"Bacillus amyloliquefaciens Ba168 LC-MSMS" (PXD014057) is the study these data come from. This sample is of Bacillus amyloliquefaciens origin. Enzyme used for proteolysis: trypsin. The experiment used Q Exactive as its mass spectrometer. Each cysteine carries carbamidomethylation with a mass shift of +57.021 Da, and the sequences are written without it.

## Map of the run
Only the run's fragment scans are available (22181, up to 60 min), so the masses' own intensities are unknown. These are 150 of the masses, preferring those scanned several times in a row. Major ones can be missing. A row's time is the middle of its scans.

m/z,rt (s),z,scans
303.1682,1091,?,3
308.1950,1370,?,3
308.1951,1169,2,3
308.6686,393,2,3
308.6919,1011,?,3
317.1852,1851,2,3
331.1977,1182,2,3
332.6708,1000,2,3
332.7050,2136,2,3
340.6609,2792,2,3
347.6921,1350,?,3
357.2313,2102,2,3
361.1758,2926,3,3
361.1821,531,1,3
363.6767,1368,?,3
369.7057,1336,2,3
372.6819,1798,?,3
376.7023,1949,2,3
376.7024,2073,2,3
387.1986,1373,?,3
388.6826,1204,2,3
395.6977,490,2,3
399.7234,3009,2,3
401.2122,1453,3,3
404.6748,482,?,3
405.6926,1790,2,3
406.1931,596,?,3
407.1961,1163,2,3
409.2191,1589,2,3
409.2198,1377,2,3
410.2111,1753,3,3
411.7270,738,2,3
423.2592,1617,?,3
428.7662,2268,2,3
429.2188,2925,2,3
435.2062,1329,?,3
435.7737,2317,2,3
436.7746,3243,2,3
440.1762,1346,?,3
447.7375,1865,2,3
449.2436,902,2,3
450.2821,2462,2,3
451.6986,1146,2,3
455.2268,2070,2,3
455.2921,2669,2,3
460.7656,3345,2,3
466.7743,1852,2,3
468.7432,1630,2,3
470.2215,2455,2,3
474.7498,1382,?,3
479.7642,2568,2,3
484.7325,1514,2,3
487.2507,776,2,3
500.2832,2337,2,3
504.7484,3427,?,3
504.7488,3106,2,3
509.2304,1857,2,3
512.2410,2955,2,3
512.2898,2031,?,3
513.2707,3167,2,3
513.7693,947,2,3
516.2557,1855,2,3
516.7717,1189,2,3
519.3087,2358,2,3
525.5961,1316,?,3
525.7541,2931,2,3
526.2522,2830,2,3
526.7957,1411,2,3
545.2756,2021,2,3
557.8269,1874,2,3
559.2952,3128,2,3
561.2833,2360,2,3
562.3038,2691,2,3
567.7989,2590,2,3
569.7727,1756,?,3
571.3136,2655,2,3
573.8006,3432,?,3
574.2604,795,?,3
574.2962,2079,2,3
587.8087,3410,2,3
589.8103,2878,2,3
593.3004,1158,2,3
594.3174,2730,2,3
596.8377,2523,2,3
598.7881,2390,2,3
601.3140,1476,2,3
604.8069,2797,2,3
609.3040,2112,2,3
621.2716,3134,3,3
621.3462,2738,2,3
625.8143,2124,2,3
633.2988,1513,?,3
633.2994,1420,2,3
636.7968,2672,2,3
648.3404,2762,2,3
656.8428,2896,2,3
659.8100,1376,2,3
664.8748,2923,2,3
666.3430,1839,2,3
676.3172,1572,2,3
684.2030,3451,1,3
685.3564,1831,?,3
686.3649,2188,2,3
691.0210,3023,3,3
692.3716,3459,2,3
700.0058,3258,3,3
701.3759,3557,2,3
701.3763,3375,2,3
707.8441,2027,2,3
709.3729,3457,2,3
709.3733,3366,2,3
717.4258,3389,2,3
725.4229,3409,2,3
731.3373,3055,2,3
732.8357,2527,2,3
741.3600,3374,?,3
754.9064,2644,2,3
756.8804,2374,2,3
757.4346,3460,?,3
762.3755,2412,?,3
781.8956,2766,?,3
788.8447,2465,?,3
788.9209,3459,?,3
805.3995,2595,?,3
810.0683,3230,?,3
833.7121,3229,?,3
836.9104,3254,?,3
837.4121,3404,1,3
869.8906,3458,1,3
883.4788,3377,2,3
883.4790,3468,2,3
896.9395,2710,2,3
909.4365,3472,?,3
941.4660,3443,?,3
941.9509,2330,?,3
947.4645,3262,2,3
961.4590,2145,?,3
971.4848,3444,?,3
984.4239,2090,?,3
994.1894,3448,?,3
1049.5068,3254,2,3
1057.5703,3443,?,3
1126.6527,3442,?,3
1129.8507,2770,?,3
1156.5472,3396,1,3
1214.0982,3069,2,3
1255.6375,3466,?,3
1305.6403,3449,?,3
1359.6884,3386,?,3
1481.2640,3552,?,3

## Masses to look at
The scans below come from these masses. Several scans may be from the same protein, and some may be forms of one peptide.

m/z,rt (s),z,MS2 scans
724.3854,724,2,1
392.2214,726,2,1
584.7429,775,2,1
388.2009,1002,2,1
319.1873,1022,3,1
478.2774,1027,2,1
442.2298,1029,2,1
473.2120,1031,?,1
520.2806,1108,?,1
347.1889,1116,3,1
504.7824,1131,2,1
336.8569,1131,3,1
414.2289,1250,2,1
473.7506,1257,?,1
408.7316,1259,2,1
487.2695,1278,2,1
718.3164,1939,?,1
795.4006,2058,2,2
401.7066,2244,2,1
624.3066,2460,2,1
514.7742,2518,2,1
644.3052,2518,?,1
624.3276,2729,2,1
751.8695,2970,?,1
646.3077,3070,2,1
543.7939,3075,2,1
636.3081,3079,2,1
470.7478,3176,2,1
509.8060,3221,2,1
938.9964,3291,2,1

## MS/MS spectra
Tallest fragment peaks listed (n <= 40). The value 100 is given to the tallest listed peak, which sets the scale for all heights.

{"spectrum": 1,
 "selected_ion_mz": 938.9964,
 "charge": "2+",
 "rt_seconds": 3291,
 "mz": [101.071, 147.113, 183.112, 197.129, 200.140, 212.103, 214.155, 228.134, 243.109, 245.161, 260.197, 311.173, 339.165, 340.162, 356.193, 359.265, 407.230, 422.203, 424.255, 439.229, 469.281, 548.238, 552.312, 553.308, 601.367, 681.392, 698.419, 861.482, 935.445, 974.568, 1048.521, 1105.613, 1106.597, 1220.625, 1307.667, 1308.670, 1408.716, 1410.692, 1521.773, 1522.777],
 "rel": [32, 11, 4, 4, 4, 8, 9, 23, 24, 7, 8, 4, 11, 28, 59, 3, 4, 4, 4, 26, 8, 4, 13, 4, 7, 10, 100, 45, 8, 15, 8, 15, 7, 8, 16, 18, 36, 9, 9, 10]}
Possible peptides:
1. LNQLTSDMLYPNQVLK (confidence 0.99)
Protein: LysM peptidoglycan-binding domain-containing protein (PV946_00355, A0AAP4DGG5)
Assignments:
101.071	immonium Q
147.113	y1+
200.140	a2+
212.103	internal PN
228.134	b2+
243.109	internal NQ
260.197	y2+
339.165	b3-NH3+
340.162	internal PNQ
356.193	b3+
359.265	y3+
439.229	internal PNQV
469.281	b4+
552.312	b5-H2O+
553.308	y9++
601.367	y5+
681.392	y6-NH3+
698.419	y6+
861.482	y7+
974.568	y8+
1105.613	y9+
1220.625	y10+
1307.667	y11+
1308.670	y11+ M+1
1408.716	y12+

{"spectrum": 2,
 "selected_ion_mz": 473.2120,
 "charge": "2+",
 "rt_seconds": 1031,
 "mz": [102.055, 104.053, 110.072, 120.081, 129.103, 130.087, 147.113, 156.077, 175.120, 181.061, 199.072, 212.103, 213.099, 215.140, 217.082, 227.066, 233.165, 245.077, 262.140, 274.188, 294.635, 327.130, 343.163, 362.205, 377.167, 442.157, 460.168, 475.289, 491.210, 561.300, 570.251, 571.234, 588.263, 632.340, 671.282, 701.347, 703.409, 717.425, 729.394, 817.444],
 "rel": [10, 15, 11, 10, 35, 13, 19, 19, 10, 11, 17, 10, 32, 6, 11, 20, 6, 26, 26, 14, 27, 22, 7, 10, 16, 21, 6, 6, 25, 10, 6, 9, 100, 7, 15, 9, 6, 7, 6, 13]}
Possible peptides:
1. EDLPNDDK (confidence 0.99)
Protein: Cytochrome c oxidase subunit 1 (BKP66_02025, A0AAP7TCF7)
Assignments:
102.055	a1+
129.103	y1-H2O+
130.087	y1-NH3+
147.113	y1+
212.103	internal PN
217.082	a2+
227.066	b2-H2O+
245.077	b2+
262.140	y2+
294.635	y5++
327.130	internal PND
377.167	y3+
442.157	internal PNDD
491.210	y4+
570.251	y5-H2O+
571.234	y5-NH3+
588.263	y5+
701.347	y6+

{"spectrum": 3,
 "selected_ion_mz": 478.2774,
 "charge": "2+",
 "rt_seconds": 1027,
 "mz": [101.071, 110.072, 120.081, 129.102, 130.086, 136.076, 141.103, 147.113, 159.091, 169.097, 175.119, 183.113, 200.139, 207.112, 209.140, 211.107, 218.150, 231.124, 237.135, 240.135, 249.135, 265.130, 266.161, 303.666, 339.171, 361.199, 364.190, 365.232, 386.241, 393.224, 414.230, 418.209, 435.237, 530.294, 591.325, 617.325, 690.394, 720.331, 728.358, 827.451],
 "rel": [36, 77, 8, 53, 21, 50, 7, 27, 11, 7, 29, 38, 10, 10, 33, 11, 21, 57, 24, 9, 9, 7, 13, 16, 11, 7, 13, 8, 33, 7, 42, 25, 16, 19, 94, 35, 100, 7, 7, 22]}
Possible peptides:
1. KHVGVPYR (confidence 0.99)
Protein: LysM peptidoglycan-binding domain-containing protein (PV946_00355, A0AAP4DGG5)
Assignments:
110.072	immonium H
136.076	immonium Y
175.119	y1+
209.140	internal HV-CO
237.135	internal HV
249.135	b2-NH3+
266.161	b2+
365.232	b3+
393.224	internal HVGV
414.230	y7++
418.209	y3-NH3+
435.237	y3+
591.325	y5+
690.394	y6+
827.451	y7+

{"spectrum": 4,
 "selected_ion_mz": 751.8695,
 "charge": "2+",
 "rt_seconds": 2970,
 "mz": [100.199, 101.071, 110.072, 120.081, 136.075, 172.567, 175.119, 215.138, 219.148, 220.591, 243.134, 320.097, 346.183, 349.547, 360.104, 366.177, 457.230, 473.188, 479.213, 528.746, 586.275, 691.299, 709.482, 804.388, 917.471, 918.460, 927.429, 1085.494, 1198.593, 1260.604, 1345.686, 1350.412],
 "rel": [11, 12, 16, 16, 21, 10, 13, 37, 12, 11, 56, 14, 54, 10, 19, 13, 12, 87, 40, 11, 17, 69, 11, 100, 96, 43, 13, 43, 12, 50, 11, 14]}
Possible peptides:
1. IEDDIIITEDGNR (confidence 0.99)
Protein: Xaa-Pro dipeptidase (BKP66_13250, A0AAP7N791)
Assignments:
175.119	y1+
215.138	a2+
243.134	b2+
346.183	y3+
360.104	internal EDD
457.230	internal DDII
473.188	b4+
586.275	b5+
691.299	y6+
804.388	y7+
917.471	y8+
1260.604	y11+

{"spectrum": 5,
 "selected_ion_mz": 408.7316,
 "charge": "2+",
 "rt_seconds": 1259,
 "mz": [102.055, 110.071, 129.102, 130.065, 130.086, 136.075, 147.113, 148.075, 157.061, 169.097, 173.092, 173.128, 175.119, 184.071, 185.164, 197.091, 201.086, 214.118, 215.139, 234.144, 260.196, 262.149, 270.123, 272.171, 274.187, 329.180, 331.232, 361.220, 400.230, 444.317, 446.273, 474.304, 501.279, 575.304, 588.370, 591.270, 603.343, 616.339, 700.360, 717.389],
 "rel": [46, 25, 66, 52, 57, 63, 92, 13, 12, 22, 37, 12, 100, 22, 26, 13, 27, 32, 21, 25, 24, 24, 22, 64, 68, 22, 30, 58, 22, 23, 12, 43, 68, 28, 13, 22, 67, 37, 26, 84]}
Possible peptides:
1. VNELVSR (confidence 0.99)
Protein: Signal recognition particle receptor FtsY (ftsY, A0AAP7N966)
Assignments:
102.055	immonium E
175.119	y1+
197.091	b2-NH3+
214.118	b2+
262.149	y2+
361.220	y3+
474.304	y4+
603.343	y5+
700.360	y6-NH3+
717.389	y6+

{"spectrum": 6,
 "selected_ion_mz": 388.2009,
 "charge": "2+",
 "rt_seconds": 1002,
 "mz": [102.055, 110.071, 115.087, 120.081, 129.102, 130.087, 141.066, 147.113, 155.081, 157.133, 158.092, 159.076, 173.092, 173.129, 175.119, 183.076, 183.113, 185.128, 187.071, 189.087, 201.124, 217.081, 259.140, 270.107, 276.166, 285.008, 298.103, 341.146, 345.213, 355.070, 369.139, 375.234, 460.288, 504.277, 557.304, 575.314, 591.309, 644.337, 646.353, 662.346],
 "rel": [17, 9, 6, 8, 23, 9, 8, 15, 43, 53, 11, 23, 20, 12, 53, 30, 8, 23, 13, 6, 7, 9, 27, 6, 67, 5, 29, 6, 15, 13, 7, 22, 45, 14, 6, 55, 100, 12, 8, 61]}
Possible peptides:
1. EADALTR (confidence 0.99)
Protein: Xaa-Pro dipeptidase (BKP66_13250, A0AAP7N791)
Assignments:
102.055	a1+
157.133	internal AL-CO
158.092	y1-NH3+
159.076	internal AD-CO
173.092	a2+
175.119	y1+
183.076	b2-H2O+
185.128	internal AL
187.071	internal AD
259.140	y2-NH3+
276.166	y2+
298.103	b3-H2O+
369.139	b4-H2O+
460.288	y4+
557.304	y5-H2O+
575.314	y5+
646.353	y6+

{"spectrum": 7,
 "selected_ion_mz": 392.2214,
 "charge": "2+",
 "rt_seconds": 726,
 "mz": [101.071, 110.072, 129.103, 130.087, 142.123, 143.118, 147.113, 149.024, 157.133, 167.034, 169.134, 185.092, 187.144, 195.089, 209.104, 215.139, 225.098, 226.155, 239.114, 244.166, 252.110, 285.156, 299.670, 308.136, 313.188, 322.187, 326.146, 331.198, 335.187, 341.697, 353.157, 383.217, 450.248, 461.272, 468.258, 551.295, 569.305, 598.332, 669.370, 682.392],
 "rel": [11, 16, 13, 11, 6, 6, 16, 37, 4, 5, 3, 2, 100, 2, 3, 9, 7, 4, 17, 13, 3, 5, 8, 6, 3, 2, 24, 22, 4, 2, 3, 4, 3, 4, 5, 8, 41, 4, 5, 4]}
Possible peptides:
1. TITHSPK (confidence 0.99)
Protein: Xaa-Pro dipeptidase (BKP66_13250, A0AAP7N791)
Assignments:
110.072	immonium H
129.103	y1-H2O+
130.087	y1-NH3+
147.113	y1+
185.092	internal SP
187.144	a2+
215.139	b2+
225.098	internal HS
226.155	y2-H2O+
239.114	internal TH
244.166	y2+
285.156	y5++
308.136	internal THS-H2O
313.188	y3-H2O+
326.146	internal THS
331.198	y3+
341.697	y6++
383.217	p-H2O++
450.248	y4-H2O+
468.258	y4+
551.295	y5-H2O+
569.305	y5+
682.392	y6+

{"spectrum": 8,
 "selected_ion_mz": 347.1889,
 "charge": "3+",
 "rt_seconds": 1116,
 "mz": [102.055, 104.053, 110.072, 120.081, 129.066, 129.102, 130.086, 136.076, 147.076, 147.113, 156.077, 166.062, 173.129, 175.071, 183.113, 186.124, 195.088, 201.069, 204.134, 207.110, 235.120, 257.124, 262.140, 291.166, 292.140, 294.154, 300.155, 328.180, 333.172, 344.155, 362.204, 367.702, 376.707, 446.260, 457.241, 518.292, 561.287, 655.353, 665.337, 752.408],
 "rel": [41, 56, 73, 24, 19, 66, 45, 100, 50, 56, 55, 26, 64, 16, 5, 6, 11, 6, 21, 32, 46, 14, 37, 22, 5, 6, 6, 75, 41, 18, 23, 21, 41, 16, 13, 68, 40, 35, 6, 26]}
Possible peptides:
1. SSLPHGVASGK (confidence 0.99)
Protein: Xaa-Pro dipeptidase (BKP66_13250, A0AAP7N791)
Assignments:
110.072	immonium H
129.102	y1-H2O+
130.086	y1-NH3+
147.076	a2+
147.113	y1+
175.071	b2+
186.124	y2-H2O+
195.088	internal HG
204.134	y2+
235.120	internal PH
291.166	y3+
292.140	internal PHG
294.154	internal HGV
328.180	y7++
362.204	y4+
367.702	y8-H2O++
376.707	y8++
518.292	y6+
655.353	y7+
752.408	y8+

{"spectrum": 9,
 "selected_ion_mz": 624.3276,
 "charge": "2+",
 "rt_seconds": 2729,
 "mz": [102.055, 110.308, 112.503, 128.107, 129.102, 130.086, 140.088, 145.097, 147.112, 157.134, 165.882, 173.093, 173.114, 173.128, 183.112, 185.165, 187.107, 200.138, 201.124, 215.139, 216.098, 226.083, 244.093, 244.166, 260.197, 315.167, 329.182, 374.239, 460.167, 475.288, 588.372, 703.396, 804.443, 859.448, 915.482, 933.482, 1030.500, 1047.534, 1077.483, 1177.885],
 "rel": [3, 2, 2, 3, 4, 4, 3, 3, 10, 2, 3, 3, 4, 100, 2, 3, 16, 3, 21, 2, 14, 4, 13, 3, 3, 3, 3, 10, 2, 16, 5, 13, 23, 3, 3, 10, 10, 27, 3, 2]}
Possible peptides:
1. SLNETDLTNIK (confidence 0.99)
Protein: DinB family protein (PV946_15350, A0AAP3YHE0)
Assignments:
102.055	immonium E
129.102	y1-H2O+
130.086	y1-NH3+
147.112	y1+
173.128	a2+
183.112	b2-H2O+
201.124	b2+
215.139	internal LT
216.098	internal TN
226.083	internal NE-H2O
244.093	internal NE
260.197	y2+
315.167	b3+
329.182	internal LTN
374.239	y3+
460.167	internal NETD
475.288	y4+
588.372	y5+
703.396	y6+
804.443	y7+
915.482	y8-H2O+
933.482	y8+
1030.500	y9-NH3+
1047.534	y9+

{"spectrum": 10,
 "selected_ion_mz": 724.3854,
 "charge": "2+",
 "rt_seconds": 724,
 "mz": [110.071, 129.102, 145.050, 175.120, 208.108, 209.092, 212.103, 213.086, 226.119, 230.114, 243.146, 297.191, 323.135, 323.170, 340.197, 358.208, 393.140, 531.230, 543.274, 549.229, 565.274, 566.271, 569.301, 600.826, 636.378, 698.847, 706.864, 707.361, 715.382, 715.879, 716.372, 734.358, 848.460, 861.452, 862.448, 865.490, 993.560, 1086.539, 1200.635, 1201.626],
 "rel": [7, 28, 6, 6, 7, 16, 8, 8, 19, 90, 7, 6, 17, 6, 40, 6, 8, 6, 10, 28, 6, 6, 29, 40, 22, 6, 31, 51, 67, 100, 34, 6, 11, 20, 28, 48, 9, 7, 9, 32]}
Possible peptides:
1. QPDNKPAKPNKPN (confidence 0.90)
Protein: LysM peptidoglycan-binding domain-containing protein (PV946_00355, A0AAP4DGG5)
Assignments:
208.108	b2-H2O+
209.092	b2-NH3+
212.103	y2-H2O+
213.086	y2-NH3+
226.119	b2+
230.114	y2+
243.146	internal NK
297.191	internal KPA
323.135	b3-H2O+
340.197	y3-H2O+
358.208	y3+
565.274	b5-H2O+
569.301	y5+
600.826	b11-H2O++
715.382	p-H2O++
715.879	p-NH3++
848.460	y8-NH3+
861.452	b8-H2O+
862.448	b8-NH3+
865.490	y8+
1201.626	b11-NH3+

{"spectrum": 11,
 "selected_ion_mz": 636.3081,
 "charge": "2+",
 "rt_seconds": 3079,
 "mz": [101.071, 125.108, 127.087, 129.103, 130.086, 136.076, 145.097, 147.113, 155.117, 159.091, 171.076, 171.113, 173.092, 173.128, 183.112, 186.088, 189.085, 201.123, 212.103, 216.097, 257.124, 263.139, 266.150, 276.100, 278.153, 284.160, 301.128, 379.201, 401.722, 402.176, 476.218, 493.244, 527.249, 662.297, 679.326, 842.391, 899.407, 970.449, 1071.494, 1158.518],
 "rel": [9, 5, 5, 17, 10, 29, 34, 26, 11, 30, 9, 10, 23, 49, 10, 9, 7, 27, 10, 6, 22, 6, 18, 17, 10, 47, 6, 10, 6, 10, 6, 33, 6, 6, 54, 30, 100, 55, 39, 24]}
Possible peptides:
1. LSTAGYWNTMK (confidence 0.99)
Protein: LysM peptidoglycan-binding domain-containing protein (PV946_00355, A0AAP4DGG5)
Assignments:
129.103	y1-H2O+
130.086	y1-NH3+
136.076	immonium Y
145.097	internal TA-CO
147.113	y1+
159.091	immonium W
171.076	internal ST-H2O
173.092	internal TA
173.128	a2+
183.112	b2-H2O+
189.085	internal ST
201.123	b2+
216.097	internal NT
278.153	y2+
284.160	b3-H2O+
301.128	internal WN
379.201	y3+
402.176	internal WNT
476.218	y4-NH3+
493.244	y4+
527.249	y9-H2O++
662.297	y5-NH3+
679.326	y5+
842.391	y6+
899.407	y7+
970.449	y8+
1071.494	y9+
1158.518	y10+

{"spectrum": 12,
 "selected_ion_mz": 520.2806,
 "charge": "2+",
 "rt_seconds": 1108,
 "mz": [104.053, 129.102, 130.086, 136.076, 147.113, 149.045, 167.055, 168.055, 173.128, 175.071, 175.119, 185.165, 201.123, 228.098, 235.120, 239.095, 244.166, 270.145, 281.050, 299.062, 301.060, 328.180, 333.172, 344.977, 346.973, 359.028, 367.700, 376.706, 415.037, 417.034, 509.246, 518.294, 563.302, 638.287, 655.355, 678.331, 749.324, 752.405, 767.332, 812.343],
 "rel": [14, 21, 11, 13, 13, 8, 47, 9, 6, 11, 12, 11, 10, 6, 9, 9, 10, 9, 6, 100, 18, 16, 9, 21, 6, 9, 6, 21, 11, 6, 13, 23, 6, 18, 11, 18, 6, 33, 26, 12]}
The same neutral mass as scan 8, at another charge and at about the same time. Shared peaks include scan 8's b2+, y1+, y6+, y7+, y7++, y8+ and y8++.
Possible peptides:
1. SSLPHGVASGK (confidence 0.99)
Protein: Xaa-Pro dipeptidase (BKP66_13250, A0AAP7N791)
Assignments:
129.102	y1-H2O+
130.086	y1-NH3+
147.113	y1+
175.071	b2+
270.145	b3-H2O+
328.180	y7++
367.700	y8-H2O++
376.706	y8++
518.294	y6+
655.355	y7+
752.405	y8+

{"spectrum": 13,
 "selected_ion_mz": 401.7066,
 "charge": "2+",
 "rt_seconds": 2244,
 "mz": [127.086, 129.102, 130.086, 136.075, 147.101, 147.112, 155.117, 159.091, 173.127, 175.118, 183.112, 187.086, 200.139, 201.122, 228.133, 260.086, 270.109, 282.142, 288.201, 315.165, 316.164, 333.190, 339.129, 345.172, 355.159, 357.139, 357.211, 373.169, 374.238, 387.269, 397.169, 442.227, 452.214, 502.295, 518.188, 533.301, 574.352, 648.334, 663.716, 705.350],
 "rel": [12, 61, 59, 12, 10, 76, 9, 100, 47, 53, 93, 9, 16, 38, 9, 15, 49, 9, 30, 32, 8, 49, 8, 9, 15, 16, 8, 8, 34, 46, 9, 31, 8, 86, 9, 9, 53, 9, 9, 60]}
Possible peptides:
1. PGDSLWK (confidence 0.99)
Protein: LysM peptidoglycan-binding domain-containing protein (PV946_00355, A0AAP4DGG5)
Assignments:
127.086	a2+
129.102	y1-H2O+
130.086	y1-NH3+
147.112	y1+
159.091	immonium W
260.086	internal GDS
270.109	b3+
316.164	y2-NH3+
333.190	y2+
339.129	b4-H2O+
357.139	b4+
373.169	internal GDSL
452.214	b5-H2O+
533.301	y4+
648.334	y5+
705.350	y6+

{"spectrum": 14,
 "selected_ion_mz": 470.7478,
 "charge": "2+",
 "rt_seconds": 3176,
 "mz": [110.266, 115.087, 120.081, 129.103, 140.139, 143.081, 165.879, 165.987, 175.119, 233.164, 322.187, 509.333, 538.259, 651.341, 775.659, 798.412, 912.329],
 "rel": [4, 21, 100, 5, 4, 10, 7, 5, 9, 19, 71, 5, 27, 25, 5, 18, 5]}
Possible peptides:
1. AAFITDFR (confidence 0.99)
Protein: Xaa-Pro dipeptidase (BKP66_13250, A0AAP7N791)
Assignments:
115.087	a2+
120.081	immonium F
143.081	b2+
175.119	y1+
322.187	y2+
538.259	y4+
651.341	y5+
798.412	y6+

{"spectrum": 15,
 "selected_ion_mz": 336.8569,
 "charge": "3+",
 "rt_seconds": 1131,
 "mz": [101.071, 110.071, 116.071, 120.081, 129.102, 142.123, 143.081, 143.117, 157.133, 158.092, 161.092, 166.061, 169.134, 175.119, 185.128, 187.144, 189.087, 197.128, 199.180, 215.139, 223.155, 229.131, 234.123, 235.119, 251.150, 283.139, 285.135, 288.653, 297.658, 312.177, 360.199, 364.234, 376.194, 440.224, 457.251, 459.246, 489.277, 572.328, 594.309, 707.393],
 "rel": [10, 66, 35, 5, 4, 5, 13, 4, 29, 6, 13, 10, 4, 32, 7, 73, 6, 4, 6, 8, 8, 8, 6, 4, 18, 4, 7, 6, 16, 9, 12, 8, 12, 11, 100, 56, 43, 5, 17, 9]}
Possible peptides:
1. STILHPGQR (confidence 0.99)
Protein: LysM peptidoglycan-binding domain-containing protein (PV946_00355, A0AAP4DGG5)
Assignments:
101.071	immonium Q
110.071	immonium H
158.092	y1-NH3+
161.092	a2+
175.119	y1+
187.144	internal TI-CO
189.087	b2+
197.128	internal TI-H2O
215.139	internal TI
223.155	internal LH-CO
229.131	y4++
235.119	internal HP
251.150	internal LH
283.139	internal PGQ
297.658	y5++
360.199	y3+
364.234	internal ILH
440.224	y4-NH3+
457.251	y4+
594.309	y5+
707.393	y6+

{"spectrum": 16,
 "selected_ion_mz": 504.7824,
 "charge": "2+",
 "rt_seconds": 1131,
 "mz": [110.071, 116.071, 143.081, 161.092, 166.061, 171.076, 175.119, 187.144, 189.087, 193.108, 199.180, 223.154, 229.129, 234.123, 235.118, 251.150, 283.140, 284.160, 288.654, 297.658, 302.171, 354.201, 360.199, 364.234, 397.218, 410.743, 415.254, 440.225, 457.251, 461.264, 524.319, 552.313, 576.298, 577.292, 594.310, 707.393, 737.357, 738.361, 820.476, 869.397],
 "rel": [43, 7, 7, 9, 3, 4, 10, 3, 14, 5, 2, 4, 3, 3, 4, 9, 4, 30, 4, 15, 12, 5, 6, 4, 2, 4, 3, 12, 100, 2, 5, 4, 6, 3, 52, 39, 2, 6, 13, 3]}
The same neutral mass as scan 15, at another charge and at about the same time. The peaks in common include scan 15's b2+, y1+, y3+, y4+, y4++, y5+, y5++ and y6+.
Possible peptides:
1. STILHPGQR (confidence 0.99)
Protein: LysM peptidoglycan-binding domain-containing protein (PV946_00355, A0AAP4DGG5)
Assignments:
110.071	immonium H
161.092	a2+
171.076	b2-H2O+
175.119	y1+
189.087	b2+
223.154	internal LH-CO
229.129	y4++
235.118	internal HP
251.150	internal LH
283.140	internal PGQ
284.160	b3-H2O+
297.658	y5++
302.171	b3+
354.201	y6++
360.199	y3+
364.234	internal ILH
410.743	y7++
415.254	b4+
440.225	y4-NH3+
457.251	y4+
461.264	y8++
524.319	a5+
552.313	b5+
594.310	y5+
707.393	y6+
820.476	y7+

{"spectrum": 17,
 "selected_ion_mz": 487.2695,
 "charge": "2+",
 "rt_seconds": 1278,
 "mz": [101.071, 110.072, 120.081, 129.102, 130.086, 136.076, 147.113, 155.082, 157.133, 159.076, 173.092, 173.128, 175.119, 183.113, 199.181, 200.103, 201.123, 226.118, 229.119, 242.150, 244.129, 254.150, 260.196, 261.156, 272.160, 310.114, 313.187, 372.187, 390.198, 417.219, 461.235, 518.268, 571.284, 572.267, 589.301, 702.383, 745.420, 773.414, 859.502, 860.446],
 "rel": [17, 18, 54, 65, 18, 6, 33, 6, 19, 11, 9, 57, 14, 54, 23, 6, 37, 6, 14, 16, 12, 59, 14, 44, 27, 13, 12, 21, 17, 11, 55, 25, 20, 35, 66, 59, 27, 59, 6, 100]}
Possible peptides:
1. ISALQAENK (confidence 0.99)
Protein: LysM peptidoglycan-binding domain-containing protein (PV946_00355, A0AAP4DGG5)
Assignments:
101.071	immonium Q
129.102	y1-H2O+
130.086	y1-NH3+
147.113	y1+
159.076	internal SA
173.128	a2+
183.113	b2-H2O+
200.103	internal QA
201.123	b2+
242.150	internal LQ
244.129	y2-NH3+
254.150	b3-H2O+
261.156	y2+
272.160	b3+
313.187	internal ALQ
372.187	y3-H2O+
390.198	y3+
461.235	y4+
571.284	y5-H2O+
572.267	y5-NH3+
702.383	y6+
773.414	y7+
860.446	y8+

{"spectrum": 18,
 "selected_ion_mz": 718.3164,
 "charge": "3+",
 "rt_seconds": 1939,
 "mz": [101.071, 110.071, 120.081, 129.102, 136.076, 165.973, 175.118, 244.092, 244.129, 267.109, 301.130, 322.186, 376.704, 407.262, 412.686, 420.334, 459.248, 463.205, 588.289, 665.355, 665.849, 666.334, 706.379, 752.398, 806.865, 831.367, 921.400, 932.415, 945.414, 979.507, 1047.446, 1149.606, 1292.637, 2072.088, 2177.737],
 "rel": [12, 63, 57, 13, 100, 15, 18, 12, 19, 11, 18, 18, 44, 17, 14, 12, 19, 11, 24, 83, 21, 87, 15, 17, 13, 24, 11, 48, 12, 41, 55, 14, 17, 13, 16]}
Possible peptides:
1. QAVYHENTYDTNEEHFR (confidence 0.90)
Protein: FMN-containing NADPH-linked nitro/flavin reductase (nfrA, A2RH39)
Assignments:
101.071	a1+
110.071	immonium H
120.081	immonium F
136.076	immonium Y
175.118	y1+
244.092	internal EN
267.109	internal HE
301.130	internal YH
322.186	y2+
412.686	b7-H2O++
459.248	y3+
463.205	b8-H2O++
588.289	y4+
831.367	y6+
932.415	y7+
1047.446	y8+

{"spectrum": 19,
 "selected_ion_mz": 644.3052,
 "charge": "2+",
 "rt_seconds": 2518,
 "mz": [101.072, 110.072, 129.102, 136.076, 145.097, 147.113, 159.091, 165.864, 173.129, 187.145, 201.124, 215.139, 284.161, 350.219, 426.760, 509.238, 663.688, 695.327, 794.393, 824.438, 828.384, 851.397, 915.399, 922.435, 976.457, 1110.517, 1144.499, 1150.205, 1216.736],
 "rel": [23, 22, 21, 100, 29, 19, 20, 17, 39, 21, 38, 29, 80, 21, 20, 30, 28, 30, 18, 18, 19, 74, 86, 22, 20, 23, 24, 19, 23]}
Compared with scan 11, this peptide measures about 15.99 Da heavier. Recurring here: scan 11's b2+ and y1+. Moved by the same mass: scan 11's y4+ to 509.238, y5+ to 695.327, y7+ to 915.399.
Possible peptides:
1. LSTAGYWNTM[+15.9949]K (confidence 0.99)
Protein: LysM peptidoglycan-binding domain-containing protein (PV946_00355, A0AAP4DGG5)
Assignments:
129.102	y1-H2O+
136.076	immonium Y
147.113	y1+
159.091	immonium W
173.129	a2+
201.124	b2+
284.161	b3-H2O+
509.238	y4+
695.327	y5+
915.399	y7+
922.435	y8-CH4SO+
976.457	b9-H2O+
1110.517	y10-CH4SO+

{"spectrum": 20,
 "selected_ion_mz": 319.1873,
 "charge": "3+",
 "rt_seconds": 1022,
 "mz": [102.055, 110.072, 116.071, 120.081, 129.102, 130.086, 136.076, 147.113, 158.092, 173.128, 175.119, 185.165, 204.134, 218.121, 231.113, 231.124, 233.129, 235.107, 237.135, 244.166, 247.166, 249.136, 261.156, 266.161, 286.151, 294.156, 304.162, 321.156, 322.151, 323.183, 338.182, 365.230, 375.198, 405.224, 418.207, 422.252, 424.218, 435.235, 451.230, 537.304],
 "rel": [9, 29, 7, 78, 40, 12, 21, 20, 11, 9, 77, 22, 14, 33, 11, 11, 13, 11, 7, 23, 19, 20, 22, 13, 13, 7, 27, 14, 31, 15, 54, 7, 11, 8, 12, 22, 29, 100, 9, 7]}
Same neutral mass as scan 3, at another charge and at about the same time. Recurring here: scan 3's b2+, b3+, y1+ and y3+.
Possible peptides:
1. KHVGVPYR (confidence 0.99)
Protein: LysM peptidoglycan-binding domain-containing protein (PV946_00355, A0AAP4DGG5)
Assignments:
110.072	immonium H
136.076	immonium Y
158.092	y1-NH3+
175.119	y1+
218.121	y3++
237.135	internal HV
249.136	b2-NH3+
266.161	b2+
294.156	internal HVG
321.156	y2-NH3+
338.182	y2+
365.230	b3+
405.224	b4-NH3+
418.207	y3-NH3+
422.252	b4+
435.235	y3+

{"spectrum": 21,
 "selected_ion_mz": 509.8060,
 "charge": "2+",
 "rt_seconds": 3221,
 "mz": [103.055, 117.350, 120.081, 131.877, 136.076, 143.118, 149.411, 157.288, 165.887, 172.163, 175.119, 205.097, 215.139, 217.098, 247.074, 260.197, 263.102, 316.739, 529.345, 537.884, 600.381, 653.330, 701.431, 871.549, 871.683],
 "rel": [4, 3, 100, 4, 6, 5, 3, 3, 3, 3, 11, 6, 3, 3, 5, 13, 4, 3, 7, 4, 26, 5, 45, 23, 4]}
Possible peptides:
1. FGITAQLIR (confidence 0.99)
Protein: LysM peptidoglycan-binding domain-containing protein (PV946_00355, A0AAP4DGG5)
Assignments:
120.081	immonium F
175.119	y1+
205.097	b2+
215.139	internal IT
529.345	y4+
600.381	y5+
701.431	y6+

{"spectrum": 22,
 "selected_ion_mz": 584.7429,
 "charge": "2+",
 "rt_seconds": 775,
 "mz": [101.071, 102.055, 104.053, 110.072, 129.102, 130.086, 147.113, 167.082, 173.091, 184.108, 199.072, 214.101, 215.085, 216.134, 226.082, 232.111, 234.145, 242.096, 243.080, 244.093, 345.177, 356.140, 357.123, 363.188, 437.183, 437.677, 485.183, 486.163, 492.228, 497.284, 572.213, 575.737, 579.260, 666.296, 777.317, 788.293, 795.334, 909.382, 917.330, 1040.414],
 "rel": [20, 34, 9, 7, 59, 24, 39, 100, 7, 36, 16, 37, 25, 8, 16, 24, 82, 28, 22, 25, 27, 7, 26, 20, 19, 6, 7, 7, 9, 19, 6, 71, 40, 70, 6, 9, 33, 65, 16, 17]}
Possible peptides:
1. QMNESSEESK (confidence 0.99)
Protein: DinB family protein (PV946_15350, A0AAP3YHE0)
Assignments:
101.071	a1+
102.055	immonium E
104.053	immonium M
129.102	y1-H2O+
130.086	y1-NH3+
147.113	y1+
216.134	y2-H2O+
226.082	internal NE-H2O
232.111	a2+
234.145	y2+
242.096	b2-H2O+
243.080	b2-NH3+
244.093	internal NE
345.177	y3-H2O+
356.140	b3-H2O+
357.123	b3-NH3+
363.188	y3+
485.183	b4-H2O+
486.163	b4-NH3+
492.228	y4+
572.213	b5-H2O+
575.737	p-H2O++
579.260	y5+
666.296	y6+
777.317	y7-H2O+
788.293	b7-H2O+
795.334	y7+
909.382	y8+
917.330	b8-H2O+
1040.414	y9+

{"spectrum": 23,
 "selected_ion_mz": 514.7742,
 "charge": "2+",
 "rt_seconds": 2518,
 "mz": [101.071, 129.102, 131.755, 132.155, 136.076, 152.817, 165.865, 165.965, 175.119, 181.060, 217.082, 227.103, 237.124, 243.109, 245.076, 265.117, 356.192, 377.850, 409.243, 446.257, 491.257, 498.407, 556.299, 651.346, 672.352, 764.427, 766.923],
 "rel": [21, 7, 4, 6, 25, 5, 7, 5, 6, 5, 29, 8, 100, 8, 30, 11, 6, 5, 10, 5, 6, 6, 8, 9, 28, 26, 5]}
Possible peptides:
1. TYLNQYVK (confidence 0.90)
Protein: FMN-containing NADPH-linked nitro/flavin reductase (nfrA, A2RH39)
Assignments:
101.071	immonium Q
129.102	y1-H2O+
136.076	immonium Y
237.124	a2+
243.109	internal NQ
265.117	b2+
356.192	internal LNQ
409.243	y3+
651.346	y5+
764.427	y6+

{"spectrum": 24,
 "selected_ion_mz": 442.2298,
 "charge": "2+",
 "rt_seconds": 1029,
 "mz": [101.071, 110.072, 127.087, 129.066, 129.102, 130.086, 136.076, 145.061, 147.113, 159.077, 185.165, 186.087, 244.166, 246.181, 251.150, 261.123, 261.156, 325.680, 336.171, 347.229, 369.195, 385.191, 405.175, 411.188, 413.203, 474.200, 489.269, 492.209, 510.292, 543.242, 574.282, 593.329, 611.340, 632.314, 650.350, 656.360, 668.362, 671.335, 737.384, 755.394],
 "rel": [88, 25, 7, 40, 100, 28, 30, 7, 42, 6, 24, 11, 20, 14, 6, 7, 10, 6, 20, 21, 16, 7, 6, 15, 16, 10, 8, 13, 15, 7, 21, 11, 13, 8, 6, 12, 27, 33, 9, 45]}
Possible peptides:
1. GASGTYTVK (confidence 0.99)
Protein: LysM peptidoglycan-binding domain-containing protein (PV946_00355, A0AAP4DGG5)
Assignments:
101.071	a2+
129.066	b2+
129.102	y1-H2O+
130.086	y1-NH3+
136.076	immonium Y
145.061	internal SG
147.113	y1+
159.077	internal AS
246.181	y2+
325.680	y6-H2O++
347.229	y3+
369.195	y7-H2O++
510.292	y4+
593.329	y5-H2O+
611.340	y5+
650.350	y6-H2O+
668.362	y6+
737.384	y7-H2O+
755.394	y7+

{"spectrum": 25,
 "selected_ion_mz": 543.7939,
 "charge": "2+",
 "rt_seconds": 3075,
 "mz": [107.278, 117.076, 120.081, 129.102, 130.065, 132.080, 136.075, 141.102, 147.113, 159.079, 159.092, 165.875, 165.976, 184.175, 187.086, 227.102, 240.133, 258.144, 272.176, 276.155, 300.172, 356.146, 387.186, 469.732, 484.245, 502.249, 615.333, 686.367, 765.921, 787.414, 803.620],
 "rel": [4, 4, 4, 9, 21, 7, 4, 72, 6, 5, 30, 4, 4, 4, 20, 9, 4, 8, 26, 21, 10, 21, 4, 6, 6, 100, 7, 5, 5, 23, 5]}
Possible peptides:
1. LWTAIPEEK (confidence 0.99)
Protein: DinB family protein (PV946_15350, A0AAP3YHE0)
Assignments:
129.102	y1-H2O+
147.113	y1+
159.092	immonium W
227.102	internal PE
258.144	y2-H2O+
272.176	a2+
276.155	y2+
300.172	b2+
356.146	internal PEE
387.186	y3-H2O+
502.249	y4+
615.333	y5+
686.367	y6+
787.414	y7+

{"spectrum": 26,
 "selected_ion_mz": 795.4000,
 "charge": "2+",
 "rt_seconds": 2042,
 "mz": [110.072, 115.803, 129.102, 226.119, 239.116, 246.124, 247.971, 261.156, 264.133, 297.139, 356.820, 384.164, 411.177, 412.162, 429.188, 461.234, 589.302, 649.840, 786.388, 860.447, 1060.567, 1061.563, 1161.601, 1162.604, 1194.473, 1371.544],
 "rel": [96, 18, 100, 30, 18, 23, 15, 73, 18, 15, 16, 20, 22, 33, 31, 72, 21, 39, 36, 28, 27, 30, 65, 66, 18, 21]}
Relative to scan 17, this peptide measures about 616.26 Da heavier. Shared peaks include that scan's y2+, y4+ and y8+.
Possible peptides:
1. QYHTSISALQAENK (confidence 0.99)
Protein: LysM peptidoglycan-binding domain-containing protein (PV946_00355, A0AAP4DGG5)
Assignments:
110.072	immonium H
129.102	y1-H2O+
239.116	internal HT
261.156	y2+
264.133	a2+
411.177	b3-H2O+
412.162	b3-NH3+
429.188	b3+
461.234	y4+
589.302	y5+
649.840	y12++
786.388	p-H2O++
860.447	y8+
1060.567	y10+
1061.563	y10+ M+1
1161.601	y11+
1162.604	y11+ M+1

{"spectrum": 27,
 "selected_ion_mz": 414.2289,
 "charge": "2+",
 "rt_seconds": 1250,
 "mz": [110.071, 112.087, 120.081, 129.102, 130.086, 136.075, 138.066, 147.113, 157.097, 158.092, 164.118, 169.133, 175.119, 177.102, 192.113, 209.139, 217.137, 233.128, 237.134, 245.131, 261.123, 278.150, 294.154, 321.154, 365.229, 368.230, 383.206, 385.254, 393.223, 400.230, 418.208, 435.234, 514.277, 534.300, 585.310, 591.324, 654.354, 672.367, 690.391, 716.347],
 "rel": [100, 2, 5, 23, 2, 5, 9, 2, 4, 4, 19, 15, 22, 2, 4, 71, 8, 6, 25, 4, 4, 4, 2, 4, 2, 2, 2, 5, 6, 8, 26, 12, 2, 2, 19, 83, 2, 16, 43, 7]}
Relative to scan 20, the neutral mass is about 128.10 Da lighter. The peaks in common include scan 20's y1+ and y3+. Shifted by that mass: that scan's b3+ to 237.134 (b2+ here), b4+ to 294.154 (b3+ here).
Possible peptides:
1. HVGVPYR (confidence 0.99)
Protein: LysM peptidoglycan-binding domain-containing protein (PV946_00355, A0AAP4DGG5)
Assignments:
110.071	immonium H
112.087	immonium R-NH3
129.102	internal VG-CO
136.075	immonium Y
157.097	internal VG
158.092	y1-NH3+
175.119	y1+
209.139	a2+
233.128	internal PY-CO
237.134	b2+
261.123	internal PY
294.154	b3+
321.154	y2-NH3+
365.229	a4+
393.223	b4+
418.208	y3-NH3+
435.234	y3+
534.300	y4+
591.324	y5+
690.391	y6+

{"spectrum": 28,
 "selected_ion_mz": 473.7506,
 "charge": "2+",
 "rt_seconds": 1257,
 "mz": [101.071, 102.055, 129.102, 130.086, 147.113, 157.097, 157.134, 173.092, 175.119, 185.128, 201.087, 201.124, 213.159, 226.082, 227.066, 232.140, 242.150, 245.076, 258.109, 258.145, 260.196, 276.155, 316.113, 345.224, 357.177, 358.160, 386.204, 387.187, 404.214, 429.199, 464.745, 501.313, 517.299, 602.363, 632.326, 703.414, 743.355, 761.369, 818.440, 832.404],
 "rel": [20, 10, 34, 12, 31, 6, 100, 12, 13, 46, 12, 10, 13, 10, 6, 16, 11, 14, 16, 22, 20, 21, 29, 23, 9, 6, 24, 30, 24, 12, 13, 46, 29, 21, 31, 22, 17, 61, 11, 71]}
Possible peptides:
1. LAEDIQEK at M+1 (confidence 0.90)
Assignments:
101.071	immonium Q
102.055	immonium E
129.102	y1-H2O+
130.086	y1-NH3+
147.113	y1+
157.134	a2+
173.092	internal AE-CO
185.128	b2+
201.087	internal AE
227.066	internal ED-H2O
242.150	internal IQ
245.076	internal ED
258.109	internal QE
258.145	y2-H2O+
276.155	y2+
316.113	internal AED
357.177	internal DIQ
358.160	internal EDI
386.204	y3-H2O+
387.187	y3-NH3+
404.214	y3+
429.199	b4+
517.299	y4+
632.326	y5+
743.355	y6-H2O+
761.369	y6+
832.404	y7+

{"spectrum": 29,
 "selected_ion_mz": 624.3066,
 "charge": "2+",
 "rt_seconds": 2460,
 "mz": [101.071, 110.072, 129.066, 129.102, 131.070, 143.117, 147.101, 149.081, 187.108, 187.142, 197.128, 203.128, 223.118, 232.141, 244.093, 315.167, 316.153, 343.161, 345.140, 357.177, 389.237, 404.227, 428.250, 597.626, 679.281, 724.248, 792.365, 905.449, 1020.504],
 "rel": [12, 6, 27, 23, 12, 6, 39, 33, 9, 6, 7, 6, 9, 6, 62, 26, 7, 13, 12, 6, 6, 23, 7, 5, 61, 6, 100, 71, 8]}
Possible peptides:
1. GADVLICDTAGR (confidence 0.99)
Protein: Signal recognition particle receptor FtsY (ftsY, A0AAP7N966)
Assignments:
101.071	a2+
129.066	b2+
232.141	y2+
244.093	b3+
315.167	a4+
343.161	b4+
345.140	internal DTAG
404.227	y4+
679.281	y6+
792.365	y7+
905.449	y8+

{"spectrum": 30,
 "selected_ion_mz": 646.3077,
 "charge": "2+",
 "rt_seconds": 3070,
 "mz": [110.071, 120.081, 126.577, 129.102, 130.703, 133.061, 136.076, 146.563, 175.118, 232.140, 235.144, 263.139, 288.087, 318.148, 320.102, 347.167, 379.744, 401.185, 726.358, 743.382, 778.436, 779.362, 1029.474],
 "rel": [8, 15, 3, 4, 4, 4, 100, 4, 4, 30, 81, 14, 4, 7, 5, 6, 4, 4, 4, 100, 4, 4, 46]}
Possible peptides:
1. YVGNDPWLDGR (confidence 0.99)
Protein: Cytochrome c oxidase subunit 1 (BKP66_02025, A0AAP7TCF7)
Assignments:
136.076	immonium Y
175.118	y1+
232.140	y2+
235.144	a2+
263.139	b2+
347.167	y3+
726.358	y6-NH3+
743.382	y6+
1029.474	y9+

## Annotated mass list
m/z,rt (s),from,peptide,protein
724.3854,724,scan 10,QPDNKPAKPNKPN,LysM peptidoglycan-binding domain-containing protein (A0AAP4DGG5)
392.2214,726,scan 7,TITHSPK,Xaa-Pro dipeptidase (A0AAP7N791)
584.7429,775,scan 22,QMNESSEESK,DinB family protein (A0AAP3YHE0)
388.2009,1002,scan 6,EADALTR,Xaa-Pro dipeptidase (A0AAP7N791)
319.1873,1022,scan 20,KHVGVPYR,LysM peptidoglycan-binding domain-containing protein (A0AAP4DGG5)
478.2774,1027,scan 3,KHVGVPYR,LysM peptidoglycan-binding domain-containing protein (A0AAP4DGG5)
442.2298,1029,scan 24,GASGTYTVK,LysM peptidoglycan-binding domain-containing protein (A0AAP4DGG5)
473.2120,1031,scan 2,EDLPNDDK,Cytochrome c oxidase subunit 1 (A0AAP7TCF7)
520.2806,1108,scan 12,SSLPHGVASGK,Xaa-Pro dipeptidase (A0AAP7N791)
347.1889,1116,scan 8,SSLPHGVASGK,Xaa-Pro dipeptidase (A0AAP7N791)
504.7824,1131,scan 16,STILHPGQR,LysM peptidoglycan-binding domain-containing protein (A0AAP4DGG5)
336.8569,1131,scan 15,STILHPGQR,LysM peptidoglycan-binding domain-containing protein (A0AAP4DGG5)
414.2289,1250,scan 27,HVGVPYR,LysM peptidoglycan-binding domain-containing protein (A0AAP4DGG5)
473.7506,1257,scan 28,LAEDIQEK at M+1,-
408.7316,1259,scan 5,VNELVSR,ftsY
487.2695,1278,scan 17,ISALQAENK,LysM peptidoglycan-binding domain-containing protein (A0AAP4DGG5)
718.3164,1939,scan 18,QAVYHENTYDTNEEHFR,nfrA
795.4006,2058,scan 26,QYHTSISALQAENK,LysM peptidoglycan-binding domain-containing protein (A0AAP4DGG5)
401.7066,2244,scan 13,PGDSLWK,LysM peptidoglycan-binding domain-containing protein (A0AAP4DGG5)
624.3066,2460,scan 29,GADVLICDTAGR,ftsY
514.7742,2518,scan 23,TYLNQYVK,nfrA
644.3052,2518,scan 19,LSTAGYWNTM[+15.9949]K,LysM peptidoglycan-binding domain-containing protein (A0AAP4DGG5)
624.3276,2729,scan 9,SLNETDLTNIK,DinB family protein (A0AAP3YHE0)
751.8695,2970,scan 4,IEDDIIITEDGNR,Xaa-Pro dipeptidase (A0AAP7N791)
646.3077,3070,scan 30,YVGNDPWLDGR,Cytochrome c oxidase subunit 1 (A0AAP7TCF7)
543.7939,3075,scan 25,LWTAIPEEK,DinB family protein (A0AAP3YHE0)
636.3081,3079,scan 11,LSTAGYWNTMK,LysM peptidoglycan-binding domain-containing protein (A0AAP4DGG5)
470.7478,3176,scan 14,AAFITDFR,Xaa-Pro dipeptidase (A0AAP7N791)
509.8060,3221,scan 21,FGITAQLIR,LysM peptidoglycan-binding domain-containing protein (A0AAP4DGG5)
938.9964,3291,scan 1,LNQLTSDMLYPNQVLK,LysM peptidoglycan-binding domain-containing protein (A0AAP4DGG5)

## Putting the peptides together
- Scans 1, 3, 10, 11, 13, 15, 16, 17, 19, 20, 21, 24, 26 and 27: 11 peptides of LysM peptidoglycan-binding domain-containing protein (PV946_00355, A0AAP4DGG5). These scans cover residues 43-56, 59-67, 150-165, 180-195, 237-245, 275-287, 307-314 and 342-352 of its 413 residues.
- Scans 2 and 30: 2 peptides of Cytochrome c oxidase subunit 1 (BKP66_02025, A0AAP7TCF7). These scans cover residues 491-501 and 611-618 of its 622 residues.
- Scans 4, 6, 7, 8, 12 and 14: 5 peptides of Xaa-Pro dipeptidase (BKP66_13250, A0AAP7N791). These scans cover residues 46-53, 191-201, 263-269 and 329-348 of its 353 residues.
- Scans 5 and 29: 2 peptides of Signal recognition particle receptor FtsY (ftsY, A0AAP7N966). These scans cover residues 37-43 and 202-213 of its 329 residues.
- Scans 9, 22 and 25: 3 peptides of DinB family protein (PV946_15350, A0AAP3YHE0). These scans cover residues 21-29, 62-71 and 102-112 of its 158 residues.
- Scans 18 and 23: 2 peptides of FMN-containing NADPH-linked nitro/flavin reductase (nfrA, A2RH39). These scans cover residues 179-195 and 235-242 of its 249 residues.